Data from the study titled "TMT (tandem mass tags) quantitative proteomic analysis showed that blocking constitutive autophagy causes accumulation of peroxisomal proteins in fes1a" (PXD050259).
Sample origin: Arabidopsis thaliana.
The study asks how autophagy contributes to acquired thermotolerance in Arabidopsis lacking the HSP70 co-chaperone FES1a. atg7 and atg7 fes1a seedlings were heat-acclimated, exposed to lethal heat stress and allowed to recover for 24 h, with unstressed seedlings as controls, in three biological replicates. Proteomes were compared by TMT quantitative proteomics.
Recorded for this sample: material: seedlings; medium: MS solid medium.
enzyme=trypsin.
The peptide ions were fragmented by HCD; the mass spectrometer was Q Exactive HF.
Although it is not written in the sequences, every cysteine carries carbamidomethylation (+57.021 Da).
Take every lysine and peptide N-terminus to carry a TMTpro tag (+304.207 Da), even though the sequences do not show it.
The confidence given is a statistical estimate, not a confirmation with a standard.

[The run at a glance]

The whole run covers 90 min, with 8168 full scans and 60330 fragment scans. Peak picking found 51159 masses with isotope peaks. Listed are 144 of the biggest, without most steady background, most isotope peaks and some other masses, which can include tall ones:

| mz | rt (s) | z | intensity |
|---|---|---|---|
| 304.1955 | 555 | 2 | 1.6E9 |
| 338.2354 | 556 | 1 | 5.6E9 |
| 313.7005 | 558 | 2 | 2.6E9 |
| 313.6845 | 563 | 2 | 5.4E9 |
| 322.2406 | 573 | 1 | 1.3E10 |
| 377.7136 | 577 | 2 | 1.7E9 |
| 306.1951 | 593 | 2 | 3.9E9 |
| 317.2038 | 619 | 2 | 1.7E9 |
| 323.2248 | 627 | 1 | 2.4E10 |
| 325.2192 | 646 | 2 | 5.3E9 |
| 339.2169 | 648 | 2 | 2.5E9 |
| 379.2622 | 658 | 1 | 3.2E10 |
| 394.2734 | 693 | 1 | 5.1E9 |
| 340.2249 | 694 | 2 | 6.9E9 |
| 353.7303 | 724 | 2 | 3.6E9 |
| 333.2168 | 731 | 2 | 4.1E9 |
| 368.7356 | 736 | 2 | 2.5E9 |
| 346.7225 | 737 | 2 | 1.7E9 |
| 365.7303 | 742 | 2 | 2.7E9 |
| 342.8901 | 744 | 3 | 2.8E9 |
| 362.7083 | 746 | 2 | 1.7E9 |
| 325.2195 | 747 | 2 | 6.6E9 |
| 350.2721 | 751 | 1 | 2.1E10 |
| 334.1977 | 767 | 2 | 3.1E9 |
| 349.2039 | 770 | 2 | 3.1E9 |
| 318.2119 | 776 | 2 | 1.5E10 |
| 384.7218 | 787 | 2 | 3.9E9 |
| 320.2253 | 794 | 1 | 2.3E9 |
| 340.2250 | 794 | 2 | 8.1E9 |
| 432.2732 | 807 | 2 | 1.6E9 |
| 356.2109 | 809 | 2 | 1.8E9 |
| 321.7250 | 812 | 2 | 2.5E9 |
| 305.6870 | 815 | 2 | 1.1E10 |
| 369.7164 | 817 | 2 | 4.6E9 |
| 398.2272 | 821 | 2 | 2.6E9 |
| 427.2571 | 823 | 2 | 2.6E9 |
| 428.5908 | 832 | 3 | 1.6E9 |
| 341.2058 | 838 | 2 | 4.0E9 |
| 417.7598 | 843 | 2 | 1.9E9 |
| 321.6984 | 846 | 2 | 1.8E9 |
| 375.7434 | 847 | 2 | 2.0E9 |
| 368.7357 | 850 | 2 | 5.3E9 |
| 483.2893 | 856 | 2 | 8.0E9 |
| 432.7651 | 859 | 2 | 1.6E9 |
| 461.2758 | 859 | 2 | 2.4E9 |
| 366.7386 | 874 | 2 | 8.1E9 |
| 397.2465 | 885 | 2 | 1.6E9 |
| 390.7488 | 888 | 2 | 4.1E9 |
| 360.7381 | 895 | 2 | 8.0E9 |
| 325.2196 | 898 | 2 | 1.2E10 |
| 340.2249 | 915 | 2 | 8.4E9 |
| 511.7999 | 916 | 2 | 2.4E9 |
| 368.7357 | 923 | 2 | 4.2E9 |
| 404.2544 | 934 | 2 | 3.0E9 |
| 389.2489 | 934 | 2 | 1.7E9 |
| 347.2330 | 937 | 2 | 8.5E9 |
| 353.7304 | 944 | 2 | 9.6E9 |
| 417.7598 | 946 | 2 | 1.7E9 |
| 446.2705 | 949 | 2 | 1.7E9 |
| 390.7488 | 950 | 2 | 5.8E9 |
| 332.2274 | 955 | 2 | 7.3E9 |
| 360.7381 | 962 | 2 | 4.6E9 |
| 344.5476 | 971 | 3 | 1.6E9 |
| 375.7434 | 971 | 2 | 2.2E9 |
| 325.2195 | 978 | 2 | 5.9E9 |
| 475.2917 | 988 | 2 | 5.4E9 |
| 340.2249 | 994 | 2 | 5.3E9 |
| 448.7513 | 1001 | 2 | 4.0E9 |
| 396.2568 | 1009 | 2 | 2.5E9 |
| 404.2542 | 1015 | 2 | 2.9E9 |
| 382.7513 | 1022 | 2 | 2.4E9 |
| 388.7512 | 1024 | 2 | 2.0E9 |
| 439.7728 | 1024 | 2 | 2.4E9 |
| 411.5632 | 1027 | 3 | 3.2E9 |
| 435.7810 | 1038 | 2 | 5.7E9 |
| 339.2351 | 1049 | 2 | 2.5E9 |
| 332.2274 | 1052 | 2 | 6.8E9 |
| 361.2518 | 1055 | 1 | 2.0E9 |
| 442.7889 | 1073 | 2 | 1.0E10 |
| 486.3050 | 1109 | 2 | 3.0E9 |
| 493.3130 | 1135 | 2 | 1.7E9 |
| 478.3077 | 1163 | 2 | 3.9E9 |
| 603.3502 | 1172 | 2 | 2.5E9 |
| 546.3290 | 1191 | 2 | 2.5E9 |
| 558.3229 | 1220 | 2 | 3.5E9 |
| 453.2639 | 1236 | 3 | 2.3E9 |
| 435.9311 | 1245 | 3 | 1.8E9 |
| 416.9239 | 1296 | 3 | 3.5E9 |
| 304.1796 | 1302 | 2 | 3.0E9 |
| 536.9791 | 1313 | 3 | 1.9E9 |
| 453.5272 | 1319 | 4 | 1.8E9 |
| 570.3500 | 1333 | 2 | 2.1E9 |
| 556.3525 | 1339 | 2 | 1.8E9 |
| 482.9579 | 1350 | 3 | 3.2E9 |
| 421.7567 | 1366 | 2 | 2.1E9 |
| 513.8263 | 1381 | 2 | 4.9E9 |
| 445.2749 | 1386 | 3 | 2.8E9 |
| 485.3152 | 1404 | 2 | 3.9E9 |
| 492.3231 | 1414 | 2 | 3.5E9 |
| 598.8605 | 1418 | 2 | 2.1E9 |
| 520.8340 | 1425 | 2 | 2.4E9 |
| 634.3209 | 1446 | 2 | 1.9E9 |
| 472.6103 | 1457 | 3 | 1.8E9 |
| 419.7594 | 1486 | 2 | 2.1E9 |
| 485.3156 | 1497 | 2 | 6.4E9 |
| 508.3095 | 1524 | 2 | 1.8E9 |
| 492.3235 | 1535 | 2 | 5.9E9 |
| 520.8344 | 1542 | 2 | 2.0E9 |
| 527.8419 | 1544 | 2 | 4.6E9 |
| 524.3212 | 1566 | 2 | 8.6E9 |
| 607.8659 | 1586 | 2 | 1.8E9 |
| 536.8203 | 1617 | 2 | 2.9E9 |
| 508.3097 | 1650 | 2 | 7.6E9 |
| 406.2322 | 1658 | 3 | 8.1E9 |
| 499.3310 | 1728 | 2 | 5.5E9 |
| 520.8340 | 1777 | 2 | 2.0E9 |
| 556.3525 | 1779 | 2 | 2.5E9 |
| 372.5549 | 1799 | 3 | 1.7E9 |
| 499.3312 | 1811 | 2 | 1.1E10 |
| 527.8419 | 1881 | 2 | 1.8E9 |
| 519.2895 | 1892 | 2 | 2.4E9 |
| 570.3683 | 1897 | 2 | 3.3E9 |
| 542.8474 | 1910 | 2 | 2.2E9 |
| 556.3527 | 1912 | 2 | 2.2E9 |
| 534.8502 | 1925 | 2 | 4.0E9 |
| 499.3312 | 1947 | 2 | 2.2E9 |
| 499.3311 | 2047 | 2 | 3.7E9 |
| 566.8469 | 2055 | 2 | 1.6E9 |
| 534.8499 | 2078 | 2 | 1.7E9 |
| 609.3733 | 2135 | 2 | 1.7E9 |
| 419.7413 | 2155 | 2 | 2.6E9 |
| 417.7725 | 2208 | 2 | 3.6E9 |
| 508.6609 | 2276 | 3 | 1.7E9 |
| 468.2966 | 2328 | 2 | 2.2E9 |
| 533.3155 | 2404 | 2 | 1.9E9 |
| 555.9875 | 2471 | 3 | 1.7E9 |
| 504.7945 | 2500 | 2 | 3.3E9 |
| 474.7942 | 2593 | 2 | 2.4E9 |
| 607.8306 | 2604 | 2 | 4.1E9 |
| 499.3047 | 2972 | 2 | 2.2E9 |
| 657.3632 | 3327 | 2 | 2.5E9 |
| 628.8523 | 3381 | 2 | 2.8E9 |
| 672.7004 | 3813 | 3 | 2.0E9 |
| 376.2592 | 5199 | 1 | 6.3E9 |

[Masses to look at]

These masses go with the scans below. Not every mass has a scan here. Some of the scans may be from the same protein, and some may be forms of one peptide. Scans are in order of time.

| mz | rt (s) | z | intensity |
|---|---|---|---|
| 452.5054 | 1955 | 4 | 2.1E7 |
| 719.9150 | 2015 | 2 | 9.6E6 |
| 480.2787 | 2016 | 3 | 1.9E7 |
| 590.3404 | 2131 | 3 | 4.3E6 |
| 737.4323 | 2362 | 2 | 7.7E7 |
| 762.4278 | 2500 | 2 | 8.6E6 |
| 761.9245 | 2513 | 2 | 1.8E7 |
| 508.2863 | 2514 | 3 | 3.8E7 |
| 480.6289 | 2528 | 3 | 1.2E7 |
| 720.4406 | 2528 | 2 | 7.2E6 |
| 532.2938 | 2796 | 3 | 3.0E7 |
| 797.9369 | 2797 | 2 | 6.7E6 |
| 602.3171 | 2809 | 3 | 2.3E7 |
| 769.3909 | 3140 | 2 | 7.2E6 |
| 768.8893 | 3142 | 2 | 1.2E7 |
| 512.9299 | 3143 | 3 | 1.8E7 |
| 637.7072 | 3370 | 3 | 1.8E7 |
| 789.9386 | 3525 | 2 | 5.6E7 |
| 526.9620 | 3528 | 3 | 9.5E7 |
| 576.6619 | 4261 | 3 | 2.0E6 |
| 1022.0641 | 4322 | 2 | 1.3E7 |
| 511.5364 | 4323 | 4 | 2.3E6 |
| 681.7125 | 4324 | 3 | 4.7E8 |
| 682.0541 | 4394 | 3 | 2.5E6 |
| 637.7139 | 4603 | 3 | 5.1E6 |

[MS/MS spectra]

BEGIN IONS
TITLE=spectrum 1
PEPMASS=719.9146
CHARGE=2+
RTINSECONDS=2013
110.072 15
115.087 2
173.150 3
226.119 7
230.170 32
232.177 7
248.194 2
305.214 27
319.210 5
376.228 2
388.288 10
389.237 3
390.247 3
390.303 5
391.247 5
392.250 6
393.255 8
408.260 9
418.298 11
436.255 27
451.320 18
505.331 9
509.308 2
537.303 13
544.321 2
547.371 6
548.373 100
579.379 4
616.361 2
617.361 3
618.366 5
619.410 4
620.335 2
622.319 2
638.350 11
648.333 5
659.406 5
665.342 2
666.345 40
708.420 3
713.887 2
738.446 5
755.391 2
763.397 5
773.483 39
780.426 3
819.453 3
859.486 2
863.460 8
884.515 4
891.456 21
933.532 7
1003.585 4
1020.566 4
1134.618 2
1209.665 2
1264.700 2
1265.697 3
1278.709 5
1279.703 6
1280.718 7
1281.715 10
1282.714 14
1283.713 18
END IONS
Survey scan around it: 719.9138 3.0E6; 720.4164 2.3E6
First choice: MTEPQPK, 99%
From: Purple acid phosphatase 10 (PAP10, Q9SIV9)
Assigned peaks: y1 (451.320) | y2 (548.373) | y4 (773.483) | b1 (436.255) | b2 (537.303) | b3 (666.345) | b4 (763.397) | b5 (891.456) | y3-NH3 (659.406) | y5-H2O (884.515) | b3-H2O (648.333) | a1 (408.260) | a2 (509.308) | a3 (638.350) | a5 (863.460) | int. PQ (226.119) | whole tag (305.214)

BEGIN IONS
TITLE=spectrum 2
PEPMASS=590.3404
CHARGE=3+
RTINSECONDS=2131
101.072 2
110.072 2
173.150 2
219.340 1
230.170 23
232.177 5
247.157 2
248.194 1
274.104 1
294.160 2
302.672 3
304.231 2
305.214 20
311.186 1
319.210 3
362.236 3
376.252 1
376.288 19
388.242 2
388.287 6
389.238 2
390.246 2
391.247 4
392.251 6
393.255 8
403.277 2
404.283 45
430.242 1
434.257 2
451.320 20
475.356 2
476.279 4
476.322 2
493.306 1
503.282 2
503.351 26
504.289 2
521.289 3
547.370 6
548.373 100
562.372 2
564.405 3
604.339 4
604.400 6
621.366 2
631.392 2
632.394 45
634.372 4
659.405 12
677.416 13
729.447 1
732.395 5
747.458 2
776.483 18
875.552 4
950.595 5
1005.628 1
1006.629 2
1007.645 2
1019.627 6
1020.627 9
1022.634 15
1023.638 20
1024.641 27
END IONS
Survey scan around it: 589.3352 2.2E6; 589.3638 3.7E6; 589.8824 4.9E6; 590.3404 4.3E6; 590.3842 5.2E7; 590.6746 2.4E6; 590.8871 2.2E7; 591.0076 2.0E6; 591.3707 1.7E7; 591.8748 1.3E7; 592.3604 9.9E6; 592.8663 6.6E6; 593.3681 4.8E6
First choice: GNQQVTGDTIK, 90%
From: Vacuolar protein sorting-associated protein 35C (VPS35C, A8R7K9)
Assigned peaks: y1 (451.320) | y2 (564.405) | b1 (362.236) | b2 (476.279) | b3 (604.339) | b4 (732.395) | imm Q (101.072) | whole tag (305.214)

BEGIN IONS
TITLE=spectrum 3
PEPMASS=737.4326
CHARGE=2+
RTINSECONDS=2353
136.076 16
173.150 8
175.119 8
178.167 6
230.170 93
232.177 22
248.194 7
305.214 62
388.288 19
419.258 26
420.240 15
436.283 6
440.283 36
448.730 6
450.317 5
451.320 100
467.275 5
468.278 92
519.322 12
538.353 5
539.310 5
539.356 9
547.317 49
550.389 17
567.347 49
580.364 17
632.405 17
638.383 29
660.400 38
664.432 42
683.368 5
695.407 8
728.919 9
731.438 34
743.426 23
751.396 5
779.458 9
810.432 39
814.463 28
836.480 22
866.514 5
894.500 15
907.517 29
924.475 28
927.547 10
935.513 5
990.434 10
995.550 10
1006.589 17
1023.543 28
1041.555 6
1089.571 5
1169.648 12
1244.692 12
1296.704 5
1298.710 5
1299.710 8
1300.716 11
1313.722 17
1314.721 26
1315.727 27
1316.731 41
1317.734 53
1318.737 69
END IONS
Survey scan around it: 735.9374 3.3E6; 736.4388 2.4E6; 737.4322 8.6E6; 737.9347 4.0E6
First choice: YVAGDNVK, 99%
From: V-type proton ATPase subunit D (VHA-D, Q9XGM1)
Assigned peaks: y1 (451.320) | y2 (550.389) | y3 (664.432) | y4 (779.458) | y5 (836.480) | y6 (907.517) | y7 (1006.589) | b1 (468.278) | b2 (567.347) | b3 (638.383) | b4 (695.407) | b5 (810.432) | b6 (924.475) | b7 (1023.543) | a1 (440.283) | a2 (539.356) | a7 (995.550) | parent-NH3(2+) (728.919) | imm Y (136.076) | whole tag (305.214)

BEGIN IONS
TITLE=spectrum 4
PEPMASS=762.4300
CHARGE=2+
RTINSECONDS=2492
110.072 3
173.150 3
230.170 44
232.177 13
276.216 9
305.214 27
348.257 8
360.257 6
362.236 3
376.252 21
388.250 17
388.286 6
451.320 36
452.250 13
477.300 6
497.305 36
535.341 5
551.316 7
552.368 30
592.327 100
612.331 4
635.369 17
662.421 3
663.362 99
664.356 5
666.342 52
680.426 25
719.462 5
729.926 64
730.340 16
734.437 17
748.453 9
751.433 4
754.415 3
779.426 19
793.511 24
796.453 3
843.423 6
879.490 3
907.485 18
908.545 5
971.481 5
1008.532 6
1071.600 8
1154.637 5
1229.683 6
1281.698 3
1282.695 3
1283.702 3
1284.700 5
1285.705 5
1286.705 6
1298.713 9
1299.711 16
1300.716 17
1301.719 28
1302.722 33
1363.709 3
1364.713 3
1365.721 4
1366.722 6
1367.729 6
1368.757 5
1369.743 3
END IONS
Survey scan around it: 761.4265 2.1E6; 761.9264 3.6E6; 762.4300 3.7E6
First choice: M[Oxidation]YDIQTK selected as M+1, 99%
From: Large ribosomal subunit protein uL23z (RPL23AA, Q8LD46) (or a close relative)
Assigned peaks: y1 (451.320) | y2 (552.368) | y3 (680.426) | y4 (793.511) | y5 (908.545) | y6 (1071.600) | b1 (452.250) | b3 (730.340) | b4 (843.423) | b5 (971.481) | y2-NH3 (535.341) | y3-H2O (662.421) | y4-H2O(2+) (388.250) | b2-CH4SO (551.316) | b3-CH4SO (666.342) | b4-CH4SO (779.426) | b5-CH4SO (907.485) | b6-CH4SO (1008.532) | parent-CH4SO(2+) (729.926) | whole tag (305.214)

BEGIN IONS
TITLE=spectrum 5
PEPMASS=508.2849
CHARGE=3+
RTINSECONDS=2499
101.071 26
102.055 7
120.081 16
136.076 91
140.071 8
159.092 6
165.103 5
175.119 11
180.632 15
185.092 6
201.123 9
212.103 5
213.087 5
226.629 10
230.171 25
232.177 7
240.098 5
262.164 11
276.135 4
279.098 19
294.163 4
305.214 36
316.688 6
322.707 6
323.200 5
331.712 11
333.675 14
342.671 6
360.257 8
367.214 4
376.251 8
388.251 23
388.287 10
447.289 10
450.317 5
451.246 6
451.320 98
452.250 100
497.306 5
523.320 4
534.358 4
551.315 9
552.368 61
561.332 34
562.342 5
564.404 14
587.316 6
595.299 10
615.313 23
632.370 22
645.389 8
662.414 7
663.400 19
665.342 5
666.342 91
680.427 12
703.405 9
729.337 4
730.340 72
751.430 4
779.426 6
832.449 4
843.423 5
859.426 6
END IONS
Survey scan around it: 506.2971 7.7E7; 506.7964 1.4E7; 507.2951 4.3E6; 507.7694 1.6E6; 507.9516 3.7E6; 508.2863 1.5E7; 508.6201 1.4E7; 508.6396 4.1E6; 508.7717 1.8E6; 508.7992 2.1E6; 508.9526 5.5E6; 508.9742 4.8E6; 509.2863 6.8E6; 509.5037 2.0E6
First choice: M[Oxidation]YDIQTK, 99%
From: Large ribosomal subunit protein uL23z (RPL23AA, Q8LD46) (or a close relative)
Assigned peaks: y1 (451.320) | y2 (552.368) | y3 (680.427) | b1 (452.250) | b2 (615.313) | b3 (730.340) | b4 (843.423) | y2-H2O (534.358) | y3-H2O (662.414) | y3-NH3 (663.400) | y3-H2O(2+) (331.712) | y4-H2O(2+) (388.251) | b2-CH4SO (551.315) | b3-CH4SO (666.342) | b4-CH4SO (779.426) | a2 (587.316) | int. YD (279.098) | imm Q (101.071) | imm Y (136.076) | whole tag (305.214)
Likely co-fragmented peptide: AANAAEQLK [z=3] - b2 (447.289) | b3 (561.332) | y2 (564.404) | b4 (632.370) | b5 (703.405) | b6 (832.449)

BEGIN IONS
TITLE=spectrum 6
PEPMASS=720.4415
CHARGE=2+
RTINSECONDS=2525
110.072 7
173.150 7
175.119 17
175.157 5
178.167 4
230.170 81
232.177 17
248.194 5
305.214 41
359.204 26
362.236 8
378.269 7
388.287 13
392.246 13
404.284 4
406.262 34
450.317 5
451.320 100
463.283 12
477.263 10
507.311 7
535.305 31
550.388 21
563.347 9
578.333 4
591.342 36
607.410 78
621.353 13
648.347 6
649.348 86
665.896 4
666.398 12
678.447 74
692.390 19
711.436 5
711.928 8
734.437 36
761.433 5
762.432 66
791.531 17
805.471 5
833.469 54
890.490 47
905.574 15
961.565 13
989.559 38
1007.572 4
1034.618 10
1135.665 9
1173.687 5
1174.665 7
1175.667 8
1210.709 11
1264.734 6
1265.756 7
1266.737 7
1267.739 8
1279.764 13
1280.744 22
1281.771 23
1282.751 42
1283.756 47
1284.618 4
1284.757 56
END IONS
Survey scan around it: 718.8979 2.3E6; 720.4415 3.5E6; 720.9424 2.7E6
First choice: TENIAGVK, 99%
From: V-type proton ATPase subunit D (VHA-D, Q9XGM1)
Assigned peaks: y1 (451.320) | y2 (550.388) | y3 (607.410) | y4 (678.447) | y5 (791.531) | y6 (905.574) | y7 (1034.618) | b1 (406.262) | b2 (535.305) | b3 (649.348) | b4 (762.432) | b5 (833.469) | b6 (890.490) | b7 (989.559) | a1 (378.269) | a2 (507.311) | a3 (621.353) | a4 (734.437) | a5 (805.471) | a7 (961.565) | parent-H2O(2+) (711.436) | parent-NH3(2+) (711.928) | whole tag (305.214)

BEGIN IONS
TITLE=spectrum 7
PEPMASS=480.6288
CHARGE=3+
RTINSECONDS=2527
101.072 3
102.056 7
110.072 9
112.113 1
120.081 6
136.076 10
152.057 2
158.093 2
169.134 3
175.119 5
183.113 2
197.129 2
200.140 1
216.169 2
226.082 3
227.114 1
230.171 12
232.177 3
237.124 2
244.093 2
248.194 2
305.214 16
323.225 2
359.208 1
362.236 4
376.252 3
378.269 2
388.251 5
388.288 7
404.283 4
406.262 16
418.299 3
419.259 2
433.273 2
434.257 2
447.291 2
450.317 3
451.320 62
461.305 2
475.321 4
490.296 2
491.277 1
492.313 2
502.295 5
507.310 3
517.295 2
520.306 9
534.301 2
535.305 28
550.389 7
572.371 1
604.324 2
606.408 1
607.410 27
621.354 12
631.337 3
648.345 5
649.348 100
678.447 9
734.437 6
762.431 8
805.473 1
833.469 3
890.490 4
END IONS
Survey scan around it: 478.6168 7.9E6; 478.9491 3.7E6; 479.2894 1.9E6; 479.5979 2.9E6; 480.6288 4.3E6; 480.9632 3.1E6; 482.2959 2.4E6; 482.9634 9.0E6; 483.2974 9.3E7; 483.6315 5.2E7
The same neutral mass as scan 6, in a different charge state and at about the same time. The peaks in common include that scan's b3, b4, b5, b6, y1, y2, y3 and y4.
First choice: TENIAGVK, 99%
From: V-type proton ATPase subunit D (VHA-D, Q9XGM1)
Assigned peaks: y1 (451.320) | y2 (550.389) | y3 (607.410) | y4 (678.447) | b1 (406.262) | b2 (535.305) | b3 (649.348) | b4 (762.431) | b5 (833.469) | b6 (890.490) | b2-H2O (517.295) | b3-H2O (631.337) | a1 (378.269) | a2 (507.310) | a3 (621.354) | a4 (734.437) | a5 (805.473) | int. EN-H2O (226.082) | int. EN (244.093) | imm E (102.056) | whole tag (305.214)

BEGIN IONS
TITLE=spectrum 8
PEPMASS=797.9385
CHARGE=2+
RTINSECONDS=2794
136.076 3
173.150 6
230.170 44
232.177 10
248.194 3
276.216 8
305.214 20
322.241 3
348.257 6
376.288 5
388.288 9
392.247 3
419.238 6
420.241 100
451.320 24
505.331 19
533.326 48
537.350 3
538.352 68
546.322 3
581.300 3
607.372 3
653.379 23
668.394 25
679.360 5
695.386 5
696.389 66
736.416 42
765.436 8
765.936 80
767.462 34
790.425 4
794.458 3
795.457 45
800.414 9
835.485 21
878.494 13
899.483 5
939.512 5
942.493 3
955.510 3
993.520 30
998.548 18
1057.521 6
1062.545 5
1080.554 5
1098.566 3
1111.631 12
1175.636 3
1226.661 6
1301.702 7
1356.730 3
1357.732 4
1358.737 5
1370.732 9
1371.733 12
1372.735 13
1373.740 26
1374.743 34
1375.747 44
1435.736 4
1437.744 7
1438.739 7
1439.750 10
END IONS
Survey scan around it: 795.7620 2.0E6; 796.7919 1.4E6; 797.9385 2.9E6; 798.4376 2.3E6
First choice: DIYVM[Oxidation]DSK, 99%
From: Small ribosomal subunit protein uS5c (rps5, P93014)
Assigned peaks: y1 (451.320) | y2 (538.352) | y3 (653.379) | y4 (800.414) | y5 (899.483) | y6 (1062.545) | y7 (1175.636) | b1 (420.241) | b2 (533.326) | b3 (696.389) | b4 (795.457) | b5 (942.493) | b6 (1057.521) | y4-CH4SO (736.416) | y5-CH4SO (835.485) | y6-CH4SO (998.548) | y7-CH4SO (1111.631) | b5-CH4SO (878.494) | b6-CH4SO (993.520) | b7-CH4SO (1080.554) | a1 (392.247) | a2 (505.331) | a3 (668.394) | a4 (767.462) | parent-CH4SO(2+) (765.936) | imm Y (136.076) | whole tag (305.214)

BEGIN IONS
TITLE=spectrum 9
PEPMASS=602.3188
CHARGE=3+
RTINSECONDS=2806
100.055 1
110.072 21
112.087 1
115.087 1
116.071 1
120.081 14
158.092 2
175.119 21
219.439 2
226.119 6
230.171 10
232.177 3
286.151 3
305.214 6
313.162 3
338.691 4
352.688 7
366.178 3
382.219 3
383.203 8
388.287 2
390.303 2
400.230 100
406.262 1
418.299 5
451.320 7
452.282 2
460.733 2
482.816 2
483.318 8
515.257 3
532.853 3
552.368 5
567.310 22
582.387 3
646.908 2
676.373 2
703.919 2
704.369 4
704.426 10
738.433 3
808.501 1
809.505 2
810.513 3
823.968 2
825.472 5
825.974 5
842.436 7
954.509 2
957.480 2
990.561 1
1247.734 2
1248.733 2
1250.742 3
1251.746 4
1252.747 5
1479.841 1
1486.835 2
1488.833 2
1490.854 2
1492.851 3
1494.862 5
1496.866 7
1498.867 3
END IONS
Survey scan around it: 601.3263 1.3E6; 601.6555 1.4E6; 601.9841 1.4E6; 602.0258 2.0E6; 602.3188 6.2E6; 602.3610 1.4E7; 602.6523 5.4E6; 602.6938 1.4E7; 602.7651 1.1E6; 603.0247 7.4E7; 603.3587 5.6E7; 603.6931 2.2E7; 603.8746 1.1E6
First choice: FDHFSEGETK, 99%
From: V-type proton ATPase subunit D (VHA-D, Q9XGM1)
Assigned peaks: y1 (451.320) | y2 (552.368) | y4 (738.433) | y6 (954.509) | b1 (452.282) | b2 (567.310) | b3 (704.369) | b3(2+) (352.688) | b5-H2O(2+) (460.733) | a3 (676.373) | imm H (110.072) | imm F (120.081) | whole tag (305.214)

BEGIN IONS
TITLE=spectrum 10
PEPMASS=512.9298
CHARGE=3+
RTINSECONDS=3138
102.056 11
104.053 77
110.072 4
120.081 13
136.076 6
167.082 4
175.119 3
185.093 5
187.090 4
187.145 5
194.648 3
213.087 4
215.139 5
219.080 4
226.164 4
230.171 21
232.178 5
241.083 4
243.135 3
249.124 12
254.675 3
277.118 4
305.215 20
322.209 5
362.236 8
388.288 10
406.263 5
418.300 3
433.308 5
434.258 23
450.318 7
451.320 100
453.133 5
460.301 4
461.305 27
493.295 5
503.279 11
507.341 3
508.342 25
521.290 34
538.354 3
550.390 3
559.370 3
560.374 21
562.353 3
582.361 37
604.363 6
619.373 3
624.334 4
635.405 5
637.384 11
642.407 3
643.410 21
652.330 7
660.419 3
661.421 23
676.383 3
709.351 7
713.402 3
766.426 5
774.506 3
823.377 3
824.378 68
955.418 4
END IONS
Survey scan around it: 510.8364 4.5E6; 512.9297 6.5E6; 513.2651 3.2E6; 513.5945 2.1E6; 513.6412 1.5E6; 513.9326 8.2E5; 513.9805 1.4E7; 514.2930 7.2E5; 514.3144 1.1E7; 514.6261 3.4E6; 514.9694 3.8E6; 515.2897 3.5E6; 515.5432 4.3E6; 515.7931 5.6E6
First choice: ESMGDMMK, 99%
From: V-type proton ATPase subunit D (VHA-D, Q9XGM1)
Assigned peaks: y1 (451.320) | y1(2+) (226.164) | y2 (582.361) | y3 (713.402) | b1 (434.258) | b2 (521.290) | b3 (652.330) | b4 (709.351) | b5 (824.378) | b6 (955.418) | y1-H2O (433.308) | b2-H2O (503.279) | a1 (406.263) | a2 (493.295) | a3 (624.334) | int. SM (219.080) | imm E (102.056) | imm M (104.053) | whole tag (305.215)

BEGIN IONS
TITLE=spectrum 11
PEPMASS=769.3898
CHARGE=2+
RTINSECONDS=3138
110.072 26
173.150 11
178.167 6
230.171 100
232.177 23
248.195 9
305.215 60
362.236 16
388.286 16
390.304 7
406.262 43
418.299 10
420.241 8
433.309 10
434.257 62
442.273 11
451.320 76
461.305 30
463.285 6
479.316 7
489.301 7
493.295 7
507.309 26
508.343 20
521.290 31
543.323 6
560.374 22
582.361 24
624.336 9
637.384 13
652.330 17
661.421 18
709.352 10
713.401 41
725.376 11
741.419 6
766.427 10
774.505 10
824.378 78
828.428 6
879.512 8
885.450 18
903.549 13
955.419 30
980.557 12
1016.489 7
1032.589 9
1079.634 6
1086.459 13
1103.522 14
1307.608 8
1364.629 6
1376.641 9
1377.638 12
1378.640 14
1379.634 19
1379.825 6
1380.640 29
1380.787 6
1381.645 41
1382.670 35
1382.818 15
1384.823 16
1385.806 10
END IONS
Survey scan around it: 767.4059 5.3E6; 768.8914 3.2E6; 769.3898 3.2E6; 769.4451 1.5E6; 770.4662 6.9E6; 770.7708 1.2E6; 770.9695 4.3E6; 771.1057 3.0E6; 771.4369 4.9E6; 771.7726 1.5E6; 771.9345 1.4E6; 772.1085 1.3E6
First choice: ESMGDMMK selected as M+1, 99%
From: V-type proton ATPase subunit D (VHA-D, Q9XGM1)
Assigned peaks: y1 (451.320) | y2 (582.361) | y3 (713.401) | y4 (828.428) | y5 (885.450) | y6 (1016.489) | y7 (1103.522) | b1 (434.257) | b2 (521.290) | b3 (652.330) | b4 (709.352) | b5 (824.378) | b6 (955.419) | b7 (1086.459) | y1-H2O (433.309) | a1 (406.262) | a2 (493.295) | a3 (624.336) | whole tag (305.215)

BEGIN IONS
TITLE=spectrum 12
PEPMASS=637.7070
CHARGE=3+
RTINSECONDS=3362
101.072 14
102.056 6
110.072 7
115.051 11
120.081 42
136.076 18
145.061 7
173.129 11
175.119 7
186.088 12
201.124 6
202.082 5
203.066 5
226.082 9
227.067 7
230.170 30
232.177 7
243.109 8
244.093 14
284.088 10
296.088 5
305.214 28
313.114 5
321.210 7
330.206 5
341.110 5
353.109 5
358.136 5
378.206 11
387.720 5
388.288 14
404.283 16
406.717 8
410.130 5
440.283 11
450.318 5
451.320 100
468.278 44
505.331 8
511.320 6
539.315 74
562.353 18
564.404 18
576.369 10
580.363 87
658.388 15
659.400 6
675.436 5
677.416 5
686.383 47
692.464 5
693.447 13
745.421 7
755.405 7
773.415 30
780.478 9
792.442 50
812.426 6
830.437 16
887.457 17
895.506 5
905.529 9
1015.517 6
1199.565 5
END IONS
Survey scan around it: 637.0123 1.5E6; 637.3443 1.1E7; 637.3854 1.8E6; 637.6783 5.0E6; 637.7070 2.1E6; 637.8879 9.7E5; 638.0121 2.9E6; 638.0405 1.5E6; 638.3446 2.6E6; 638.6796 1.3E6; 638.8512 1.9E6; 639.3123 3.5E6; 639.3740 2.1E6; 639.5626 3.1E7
First choice: VTATDINEAQLK, 99%
From: S-adenosyl-L-methionine-dependent methyltransferases superfamily protein (At1g55450, F4I0B5)
Assigned peaks: y1 (451.320) | y2 (564.404) | y3 (692.464) | b1 (404.283) | b2 (505.331) | b3 (576.369) | b4 (677.416) | b5 (792.442) | b6 (905.529) | y3-NH3 (675.436) | y11-H2O(2+) (745.421) | b4-H2O (659.400) | imm Q (101.072) | imm E (102.056) | whole tag (305.214)
Likely co-fragmented peptide: YAFSGGQDSIEK [z=3] - b2 (539.315) | y2 (580.363) | b3 (686.383) | y3 (693.447) | b4 (773.415) | y4 (780.478) | b5 (830.437) | b6 (887.457) | y5 (895.506) | b7 (1015.517)

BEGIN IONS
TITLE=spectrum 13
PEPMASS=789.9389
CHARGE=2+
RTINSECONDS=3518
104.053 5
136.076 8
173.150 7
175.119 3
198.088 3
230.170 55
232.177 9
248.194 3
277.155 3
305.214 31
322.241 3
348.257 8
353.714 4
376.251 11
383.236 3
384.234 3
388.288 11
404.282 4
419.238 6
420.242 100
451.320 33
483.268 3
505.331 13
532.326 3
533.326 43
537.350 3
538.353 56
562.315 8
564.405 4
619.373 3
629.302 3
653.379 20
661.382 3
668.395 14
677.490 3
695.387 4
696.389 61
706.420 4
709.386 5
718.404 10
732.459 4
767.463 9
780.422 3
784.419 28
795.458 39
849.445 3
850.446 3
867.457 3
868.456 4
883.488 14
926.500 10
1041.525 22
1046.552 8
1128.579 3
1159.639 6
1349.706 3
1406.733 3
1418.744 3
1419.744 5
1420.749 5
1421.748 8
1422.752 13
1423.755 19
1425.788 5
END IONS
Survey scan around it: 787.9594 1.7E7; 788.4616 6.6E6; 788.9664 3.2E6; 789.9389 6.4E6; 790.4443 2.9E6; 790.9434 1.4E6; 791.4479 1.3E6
Against scan 8, this peptide measures about 16.00 Da lighter. The peaks in common include scan 8's b1, b2, b3, b4, y1, y2 and y3. Moved by the same mass: that scan's b5 to 926.500, b6 to 1041.525, y4 to 784.419, y5 to 883.488, y6 to 1046.552.
First choice: DIYVMDSK, 99%
From: Small ribosomal subunit protein uS5c (rps5, P93014)
Assigned peaks: y1 (451.320) | y2 (538.353) | y3 (653.379) | y4 (784.419) | y5 (883.488) | y6 (1046.552) | y7 (1159.639) | b1 (420.242) | b2 (533.326) | b3 (696.389) | b4 (795.458) | b5 (926.500) | b6 (1041.525) | a2 (505.331) | a3 (668.395) | a4 (767.463) | int. IY (277.155) | imm M (104.053) | imm Y (136.076) | whole tag (305.214)

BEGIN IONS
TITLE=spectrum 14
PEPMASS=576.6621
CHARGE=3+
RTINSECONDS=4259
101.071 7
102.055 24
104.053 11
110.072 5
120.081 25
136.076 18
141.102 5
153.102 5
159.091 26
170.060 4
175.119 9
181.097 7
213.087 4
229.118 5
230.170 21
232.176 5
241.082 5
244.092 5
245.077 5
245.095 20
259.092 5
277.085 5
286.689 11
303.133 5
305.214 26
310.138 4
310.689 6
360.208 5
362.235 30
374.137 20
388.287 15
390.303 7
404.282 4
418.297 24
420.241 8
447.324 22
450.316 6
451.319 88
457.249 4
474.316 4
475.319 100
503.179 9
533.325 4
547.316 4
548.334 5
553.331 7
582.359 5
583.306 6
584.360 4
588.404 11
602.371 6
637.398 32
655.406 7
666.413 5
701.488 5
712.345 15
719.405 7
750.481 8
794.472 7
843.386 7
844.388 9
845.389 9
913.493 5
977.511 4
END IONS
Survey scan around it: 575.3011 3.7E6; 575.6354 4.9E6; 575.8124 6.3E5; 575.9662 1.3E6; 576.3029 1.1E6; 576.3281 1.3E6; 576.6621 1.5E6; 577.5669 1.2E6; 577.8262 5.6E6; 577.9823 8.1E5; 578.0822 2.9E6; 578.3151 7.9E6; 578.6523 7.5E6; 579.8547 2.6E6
First choice: GIPM[Oxidation]EELWK selected as M+1, 99%
From: Small ribosomal subunit protein uS5c (rps5, P93014)
Assigned peaks: y1 (451.319) | y2 (637.398) | y3 (750.481) | b1 (362.235) | b2 (475.319) | b4 (719.405) | y2-NH3(2+) (310.689) | b4-CH4SO (655.406) | b6-CH4SO (913.493) | a2 (447.324) | int. EE-H2O (241.082) | int. PM[Oxidation] (245.095) | int. EE (259.092) | int. M[Oxidation]E (277.085) | int. PM[Oxidation]E (374.137) | int. PM[Oxidation]EE (503.179) | imm E (102.055) | imm M (104.053) | imm W (159.091) | whole tag (305.214)

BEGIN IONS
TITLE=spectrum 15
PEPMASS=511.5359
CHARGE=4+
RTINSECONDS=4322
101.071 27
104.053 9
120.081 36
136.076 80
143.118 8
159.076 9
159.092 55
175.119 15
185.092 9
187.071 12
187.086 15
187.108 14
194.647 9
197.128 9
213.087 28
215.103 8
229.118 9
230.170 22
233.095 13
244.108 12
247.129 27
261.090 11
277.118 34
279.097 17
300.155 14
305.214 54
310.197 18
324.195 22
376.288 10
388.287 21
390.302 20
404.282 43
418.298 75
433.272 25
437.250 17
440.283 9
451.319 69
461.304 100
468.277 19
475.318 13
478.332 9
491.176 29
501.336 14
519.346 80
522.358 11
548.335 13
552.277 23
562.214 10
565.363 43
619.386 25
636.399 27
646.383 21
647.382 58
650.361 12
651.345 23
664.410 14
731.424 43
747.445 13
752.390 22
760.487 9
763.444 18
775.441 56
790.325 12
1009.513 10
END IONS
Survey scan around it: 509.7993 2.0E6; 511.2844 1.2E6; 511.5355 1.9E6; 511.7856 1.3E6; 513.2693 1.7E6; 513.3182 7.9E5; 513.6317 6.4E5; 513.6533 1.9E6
First choice: LTPDYDALDVANK, 99%
From: Large ribosomal subunit protein uL23z (RPL23AA, Q8LD46) (or a close relative)
Assigned peaks: y1 (451.319) | y2 (565.363) | y3 (636.399) | b1 (418.298) | b2 (519.346) | b4 (731.424) | b6 (1009.513) | y2-NH3 (548.335) | b2-H2O (501.336) | a1 (390.302) | int. DAL (300.155) | int. PDYD (491.176) | int. PDYDA (562.214) | imm Y (136.076) | whole tag (305.214)

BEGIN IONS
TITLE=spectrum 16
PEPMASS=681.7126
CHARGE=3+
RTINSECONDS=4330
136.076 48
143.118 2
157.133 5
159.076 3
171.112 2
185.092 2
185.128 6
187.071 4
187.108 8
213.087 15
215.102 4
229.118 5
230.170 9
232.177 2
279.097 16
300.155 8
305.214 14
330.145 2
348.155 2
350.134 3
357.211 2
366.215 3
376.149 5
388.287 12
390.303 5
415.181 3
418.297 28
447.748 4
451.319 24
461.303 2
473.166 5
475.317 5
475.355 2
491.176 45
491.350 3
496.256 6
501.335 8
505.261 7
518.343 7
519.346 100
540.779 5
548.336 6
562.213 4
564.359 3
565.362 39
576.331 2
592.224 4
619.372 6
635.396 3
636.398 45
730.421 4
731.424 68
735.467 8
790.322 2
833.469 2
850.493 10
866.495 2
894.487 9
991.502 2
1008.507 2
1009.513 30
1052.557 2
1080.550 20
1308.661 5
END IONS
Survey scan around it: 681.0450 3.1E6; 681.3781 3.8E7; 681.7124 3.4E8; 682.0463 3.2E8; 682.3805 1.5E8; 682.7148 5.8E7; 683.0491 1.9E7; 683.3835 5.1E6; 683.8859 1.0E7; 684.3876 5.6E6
The same neutral mass as scan 15, at another charge and at about the same time. Recurring here: scan 15's b1, b2, b4, b6, y1, y2 and y3.
First choice: LTPDYDALDVANK, 99%
From: Large ribosomal subunit protein uL23z (RPL23AA, Q8LD46) (or a close relative)
Assigned peaks: y1 (451.319) | y2 (565.362) | y3 (636.398) | y4 (735.467) | y5 (850.493) | b1 (418.297) | b2 (519.346) | b4 (731.424) | b5 (894.487) | b6 (1009.513) | b7 (1080.550) | b9 (1308.661) | y2-NH3 (548.336) | y3-NH3 (619.372) | y5-NH3 (833.469) | b2-H2O (501.335) | b6-H2O (991.502) | a1 (390.303) | a2 (491.350) | a5 (866.495) | a7 (1052.557) | int. VA-CO (143.118) | int. AL-CO (157.133) | int. DA-CO (159.076) | int. VA (171.112) | int. PD-CO (185.092) | int. AL (185.128) | int. DA (187.071) | int. DV-CO (187.108) | int. PD (213.087) | int. DV (215.102) | int. LD (229.118) | int. DY (279.097) | int. DAL (300.155) | int. YDA (350.134) | int. PDY (376.149) | int. DALD (415.181) | int. PDYD (491.176) | int. PDYDA (562.213) | imm Y (136.076) | whole tag (305.214)

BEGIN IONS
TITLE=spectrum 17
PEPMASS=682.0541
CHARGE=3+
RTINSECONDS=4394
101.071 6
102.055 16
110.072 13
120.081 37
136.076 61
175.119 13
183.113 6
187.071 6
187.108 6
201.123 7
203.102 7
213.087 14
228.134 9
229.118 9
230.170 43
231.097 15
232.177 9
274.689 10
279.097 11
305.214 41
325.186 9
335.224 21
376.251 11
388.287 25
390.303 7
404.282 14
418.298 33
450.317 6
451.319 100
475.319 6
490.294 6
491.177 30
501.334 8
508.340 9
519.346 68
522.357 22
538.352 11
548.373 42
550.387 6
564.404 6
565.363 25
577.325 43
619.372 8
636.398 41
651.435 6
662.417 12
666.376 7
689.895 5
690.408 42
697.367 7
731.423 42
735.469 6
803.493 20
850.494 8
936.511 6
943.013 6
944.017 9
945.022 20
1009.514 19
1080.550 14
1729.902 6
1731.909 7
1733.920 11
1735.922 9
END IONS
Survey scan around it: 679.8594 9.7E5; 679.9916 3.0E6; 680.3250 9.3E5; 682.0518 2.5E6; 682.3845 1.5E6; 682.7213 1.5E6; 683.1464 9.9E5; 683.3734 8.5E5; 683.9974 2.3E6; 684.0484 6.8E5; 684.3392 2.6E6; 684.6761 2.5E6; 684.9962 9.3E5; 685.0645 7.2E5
First choice: LTPDYDALDVANK selected as M+1, 90%
From: Large ribosomal subunit protein uL23z (RPL23AA, Q8LD46) (or a close relative)
Assigned peaks: y1 (451.319) | y2 (565.363) | y3 (636.398) | y4 (735.469) | y5 (850.494) | b1 (418.298) | b2 (519.346) | b4 (731.423) | b6 (1009.514) | b7 (1080.550) | y3-NH3 (619.372) | b2-H2O (501.334) | a1 (390.303) | int. PDYD (491.177) | imm Y (136.076) | whole tag (305.214)

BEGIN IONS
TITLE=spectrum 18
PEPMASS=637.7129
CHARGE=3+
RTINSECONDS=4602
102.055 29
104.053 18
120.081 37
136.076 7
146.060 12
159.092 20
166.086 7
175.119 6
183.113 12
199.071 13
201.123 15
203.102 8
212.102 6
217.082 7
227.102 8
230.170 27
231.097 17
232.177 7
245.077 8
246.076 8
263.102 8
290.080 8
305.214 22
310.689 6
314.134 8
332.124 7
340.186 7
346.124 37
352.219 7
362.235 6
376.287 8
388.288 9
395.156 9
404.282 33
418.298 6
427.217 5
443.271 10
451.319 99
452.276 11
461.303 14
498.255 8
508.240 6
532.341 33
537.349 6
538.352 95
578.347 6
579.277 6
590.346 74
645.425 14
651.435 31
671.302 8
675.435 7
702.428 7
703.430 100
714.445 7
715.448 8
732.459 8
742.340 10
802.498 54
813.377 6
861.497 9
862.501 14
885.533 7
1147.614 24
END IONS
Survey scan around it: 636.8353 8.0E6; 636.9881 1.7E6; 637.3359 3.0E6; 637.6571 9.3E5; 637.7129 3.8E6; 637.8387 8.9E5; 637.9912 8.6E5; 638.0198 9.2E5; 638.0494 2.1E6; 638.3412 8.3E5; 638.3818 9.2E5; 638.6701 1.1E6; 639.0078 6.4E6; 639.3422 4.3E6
First choice: GVELVTEDLISK, 99%
From: S-adenosyl-L-methionine-dependent methyltransferases superfamily protein (At1g55450, F4I0B5)
Assigned peaks: y1 (451.319) | y2 (538.352) | y3 (651.435) | b1 (362.235) | b2 (461.303) | b3 (590.346) | b4 (703.430) | b5 (802.498) | b8 (1147.614) | b6-H2O (885.533) | a4 (675.435) | int. VT-H2O (183.113) | int. VT (201.123) | int. TE-CO (203.102) | int. ED-CO (217.082) | int. TE (231.097) | int. ED (245.077) | int. TED (346.124) | imm E (102.055) | whole tag (305.214)

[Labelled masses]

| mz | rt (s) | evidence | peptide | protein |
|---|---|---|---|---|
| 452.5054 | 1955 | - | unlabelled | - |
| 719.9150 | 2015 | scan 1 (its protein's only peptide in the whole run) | MTEPQPK | PAP10 (rests on one peptide) |
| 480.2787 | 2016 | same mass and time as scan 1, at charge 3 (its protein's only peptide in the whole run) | MTEPQPK | PAP10 (rests on one peptide) |
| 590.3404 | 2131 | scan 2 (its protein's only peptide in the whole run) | GNQQVTGDTIK | VPS35C (rests on one peptide) |
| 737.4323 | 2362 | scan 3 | YVAGDNVK | VHA-D |
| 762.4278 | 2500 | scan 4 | M[Oxidation]YDIQTK selected as M+1 | RPL23AA (or a close relative) |
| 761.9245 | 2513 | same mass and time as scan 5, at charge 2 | M[Oxidation]YDIQTK | RPL23AA (or a close relative) |
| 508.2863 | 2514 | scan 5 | M[Oxidation]YDIQTK | RPL23AA (or a close relative) |
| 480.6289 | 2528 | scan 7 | TENIAGVK | VHA-D |
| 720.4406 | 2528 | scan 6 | TENIAGVK | VHA-D |
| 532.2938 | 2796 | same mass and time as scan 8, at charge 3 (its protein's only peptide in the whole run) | DIYVM[Oxidation]DSK | rps5 (rests on one peptide) |
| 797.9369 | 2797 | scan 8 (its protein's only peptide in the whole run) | DIYVM[Oxidation]DSK | rps5 (rests on one peptide) |
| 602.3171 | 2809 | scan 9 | FDHFSEGETK | VHA-D |
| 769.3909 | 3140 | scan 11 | ESMGDMMK selected as M+1 | VHA-D |
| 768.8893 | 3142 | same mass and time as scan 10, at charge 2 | ESMGDMMK | VHA-D |
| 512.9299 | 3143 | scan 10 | ESMGDMMK | VHA-D |
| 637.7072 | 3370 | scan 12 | VTATDINEAQLK | S-adenosyl-L-methionine-dependent methyltransferases superfamily protein (F4I0B5) |
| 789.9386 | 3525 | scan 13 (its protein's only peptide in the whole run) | DIYVMDSK | rps5 (rests on one peptide) |
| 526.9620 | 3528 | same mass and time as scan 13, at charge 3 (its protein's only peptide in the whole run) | DIYVMDSK | rps5 (rests on one peptide) |
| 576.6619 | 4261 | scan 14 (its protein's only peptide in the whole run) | GIPM[Oxidation]EELWK selected as M+1 | rps5 (rests on one peptide) |
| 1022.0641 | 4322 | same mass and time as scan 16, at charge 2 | LTPDYDALDVANK | RPL23AA (or a close relative) |
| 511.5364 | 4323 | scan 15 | LTPDYDALDVANK | RPL23AA (or a close relative) |
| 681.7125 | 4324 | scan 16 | LTPDYDALDVANK | RPL23AA (or a close relative) |
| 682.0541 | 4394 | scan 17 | LTPDYDALDVANK selected as M+1 | RPL23AA (or a close relative) |
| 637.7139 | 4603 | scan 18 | GVELVTEDLISK | S-adenosyl-L-methionine-dependent methyltransferases superfamily protein (F4I0B5) |

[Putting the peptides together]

- Scans 3, 6, 7, 9, 10 and 11: 4 peptides of V-type proton ATPase subunit D (VHA-D, Q9XGM1). These scans cover residues 57-64, 75-82, 100-107 and 111-120 of its 261 residues.
- Scans 4, 5, 15, 16 and 17: 2 peptides of Large ribosomal subunit protein uL23z (RPL23AA, Q8LD46). These scans cover residues 114-120 and 138-150 of its 154 residues. Each could also come from a close relative.
- Scans 8, 13 and 14: 2 peptides of Small ribosomal subunit protein uS5c (rps5, P93014). These scans cover residues 120-127 and 295-303 of its 303 residues.
- Scans 12 and 18: 2 peptides of S-adenosyl-L-methionine-dependent methyltransferases superfamily protein (At1g55450, F4I0B5). These scans cover residues 67-78 and 231-242 of its 320 residues.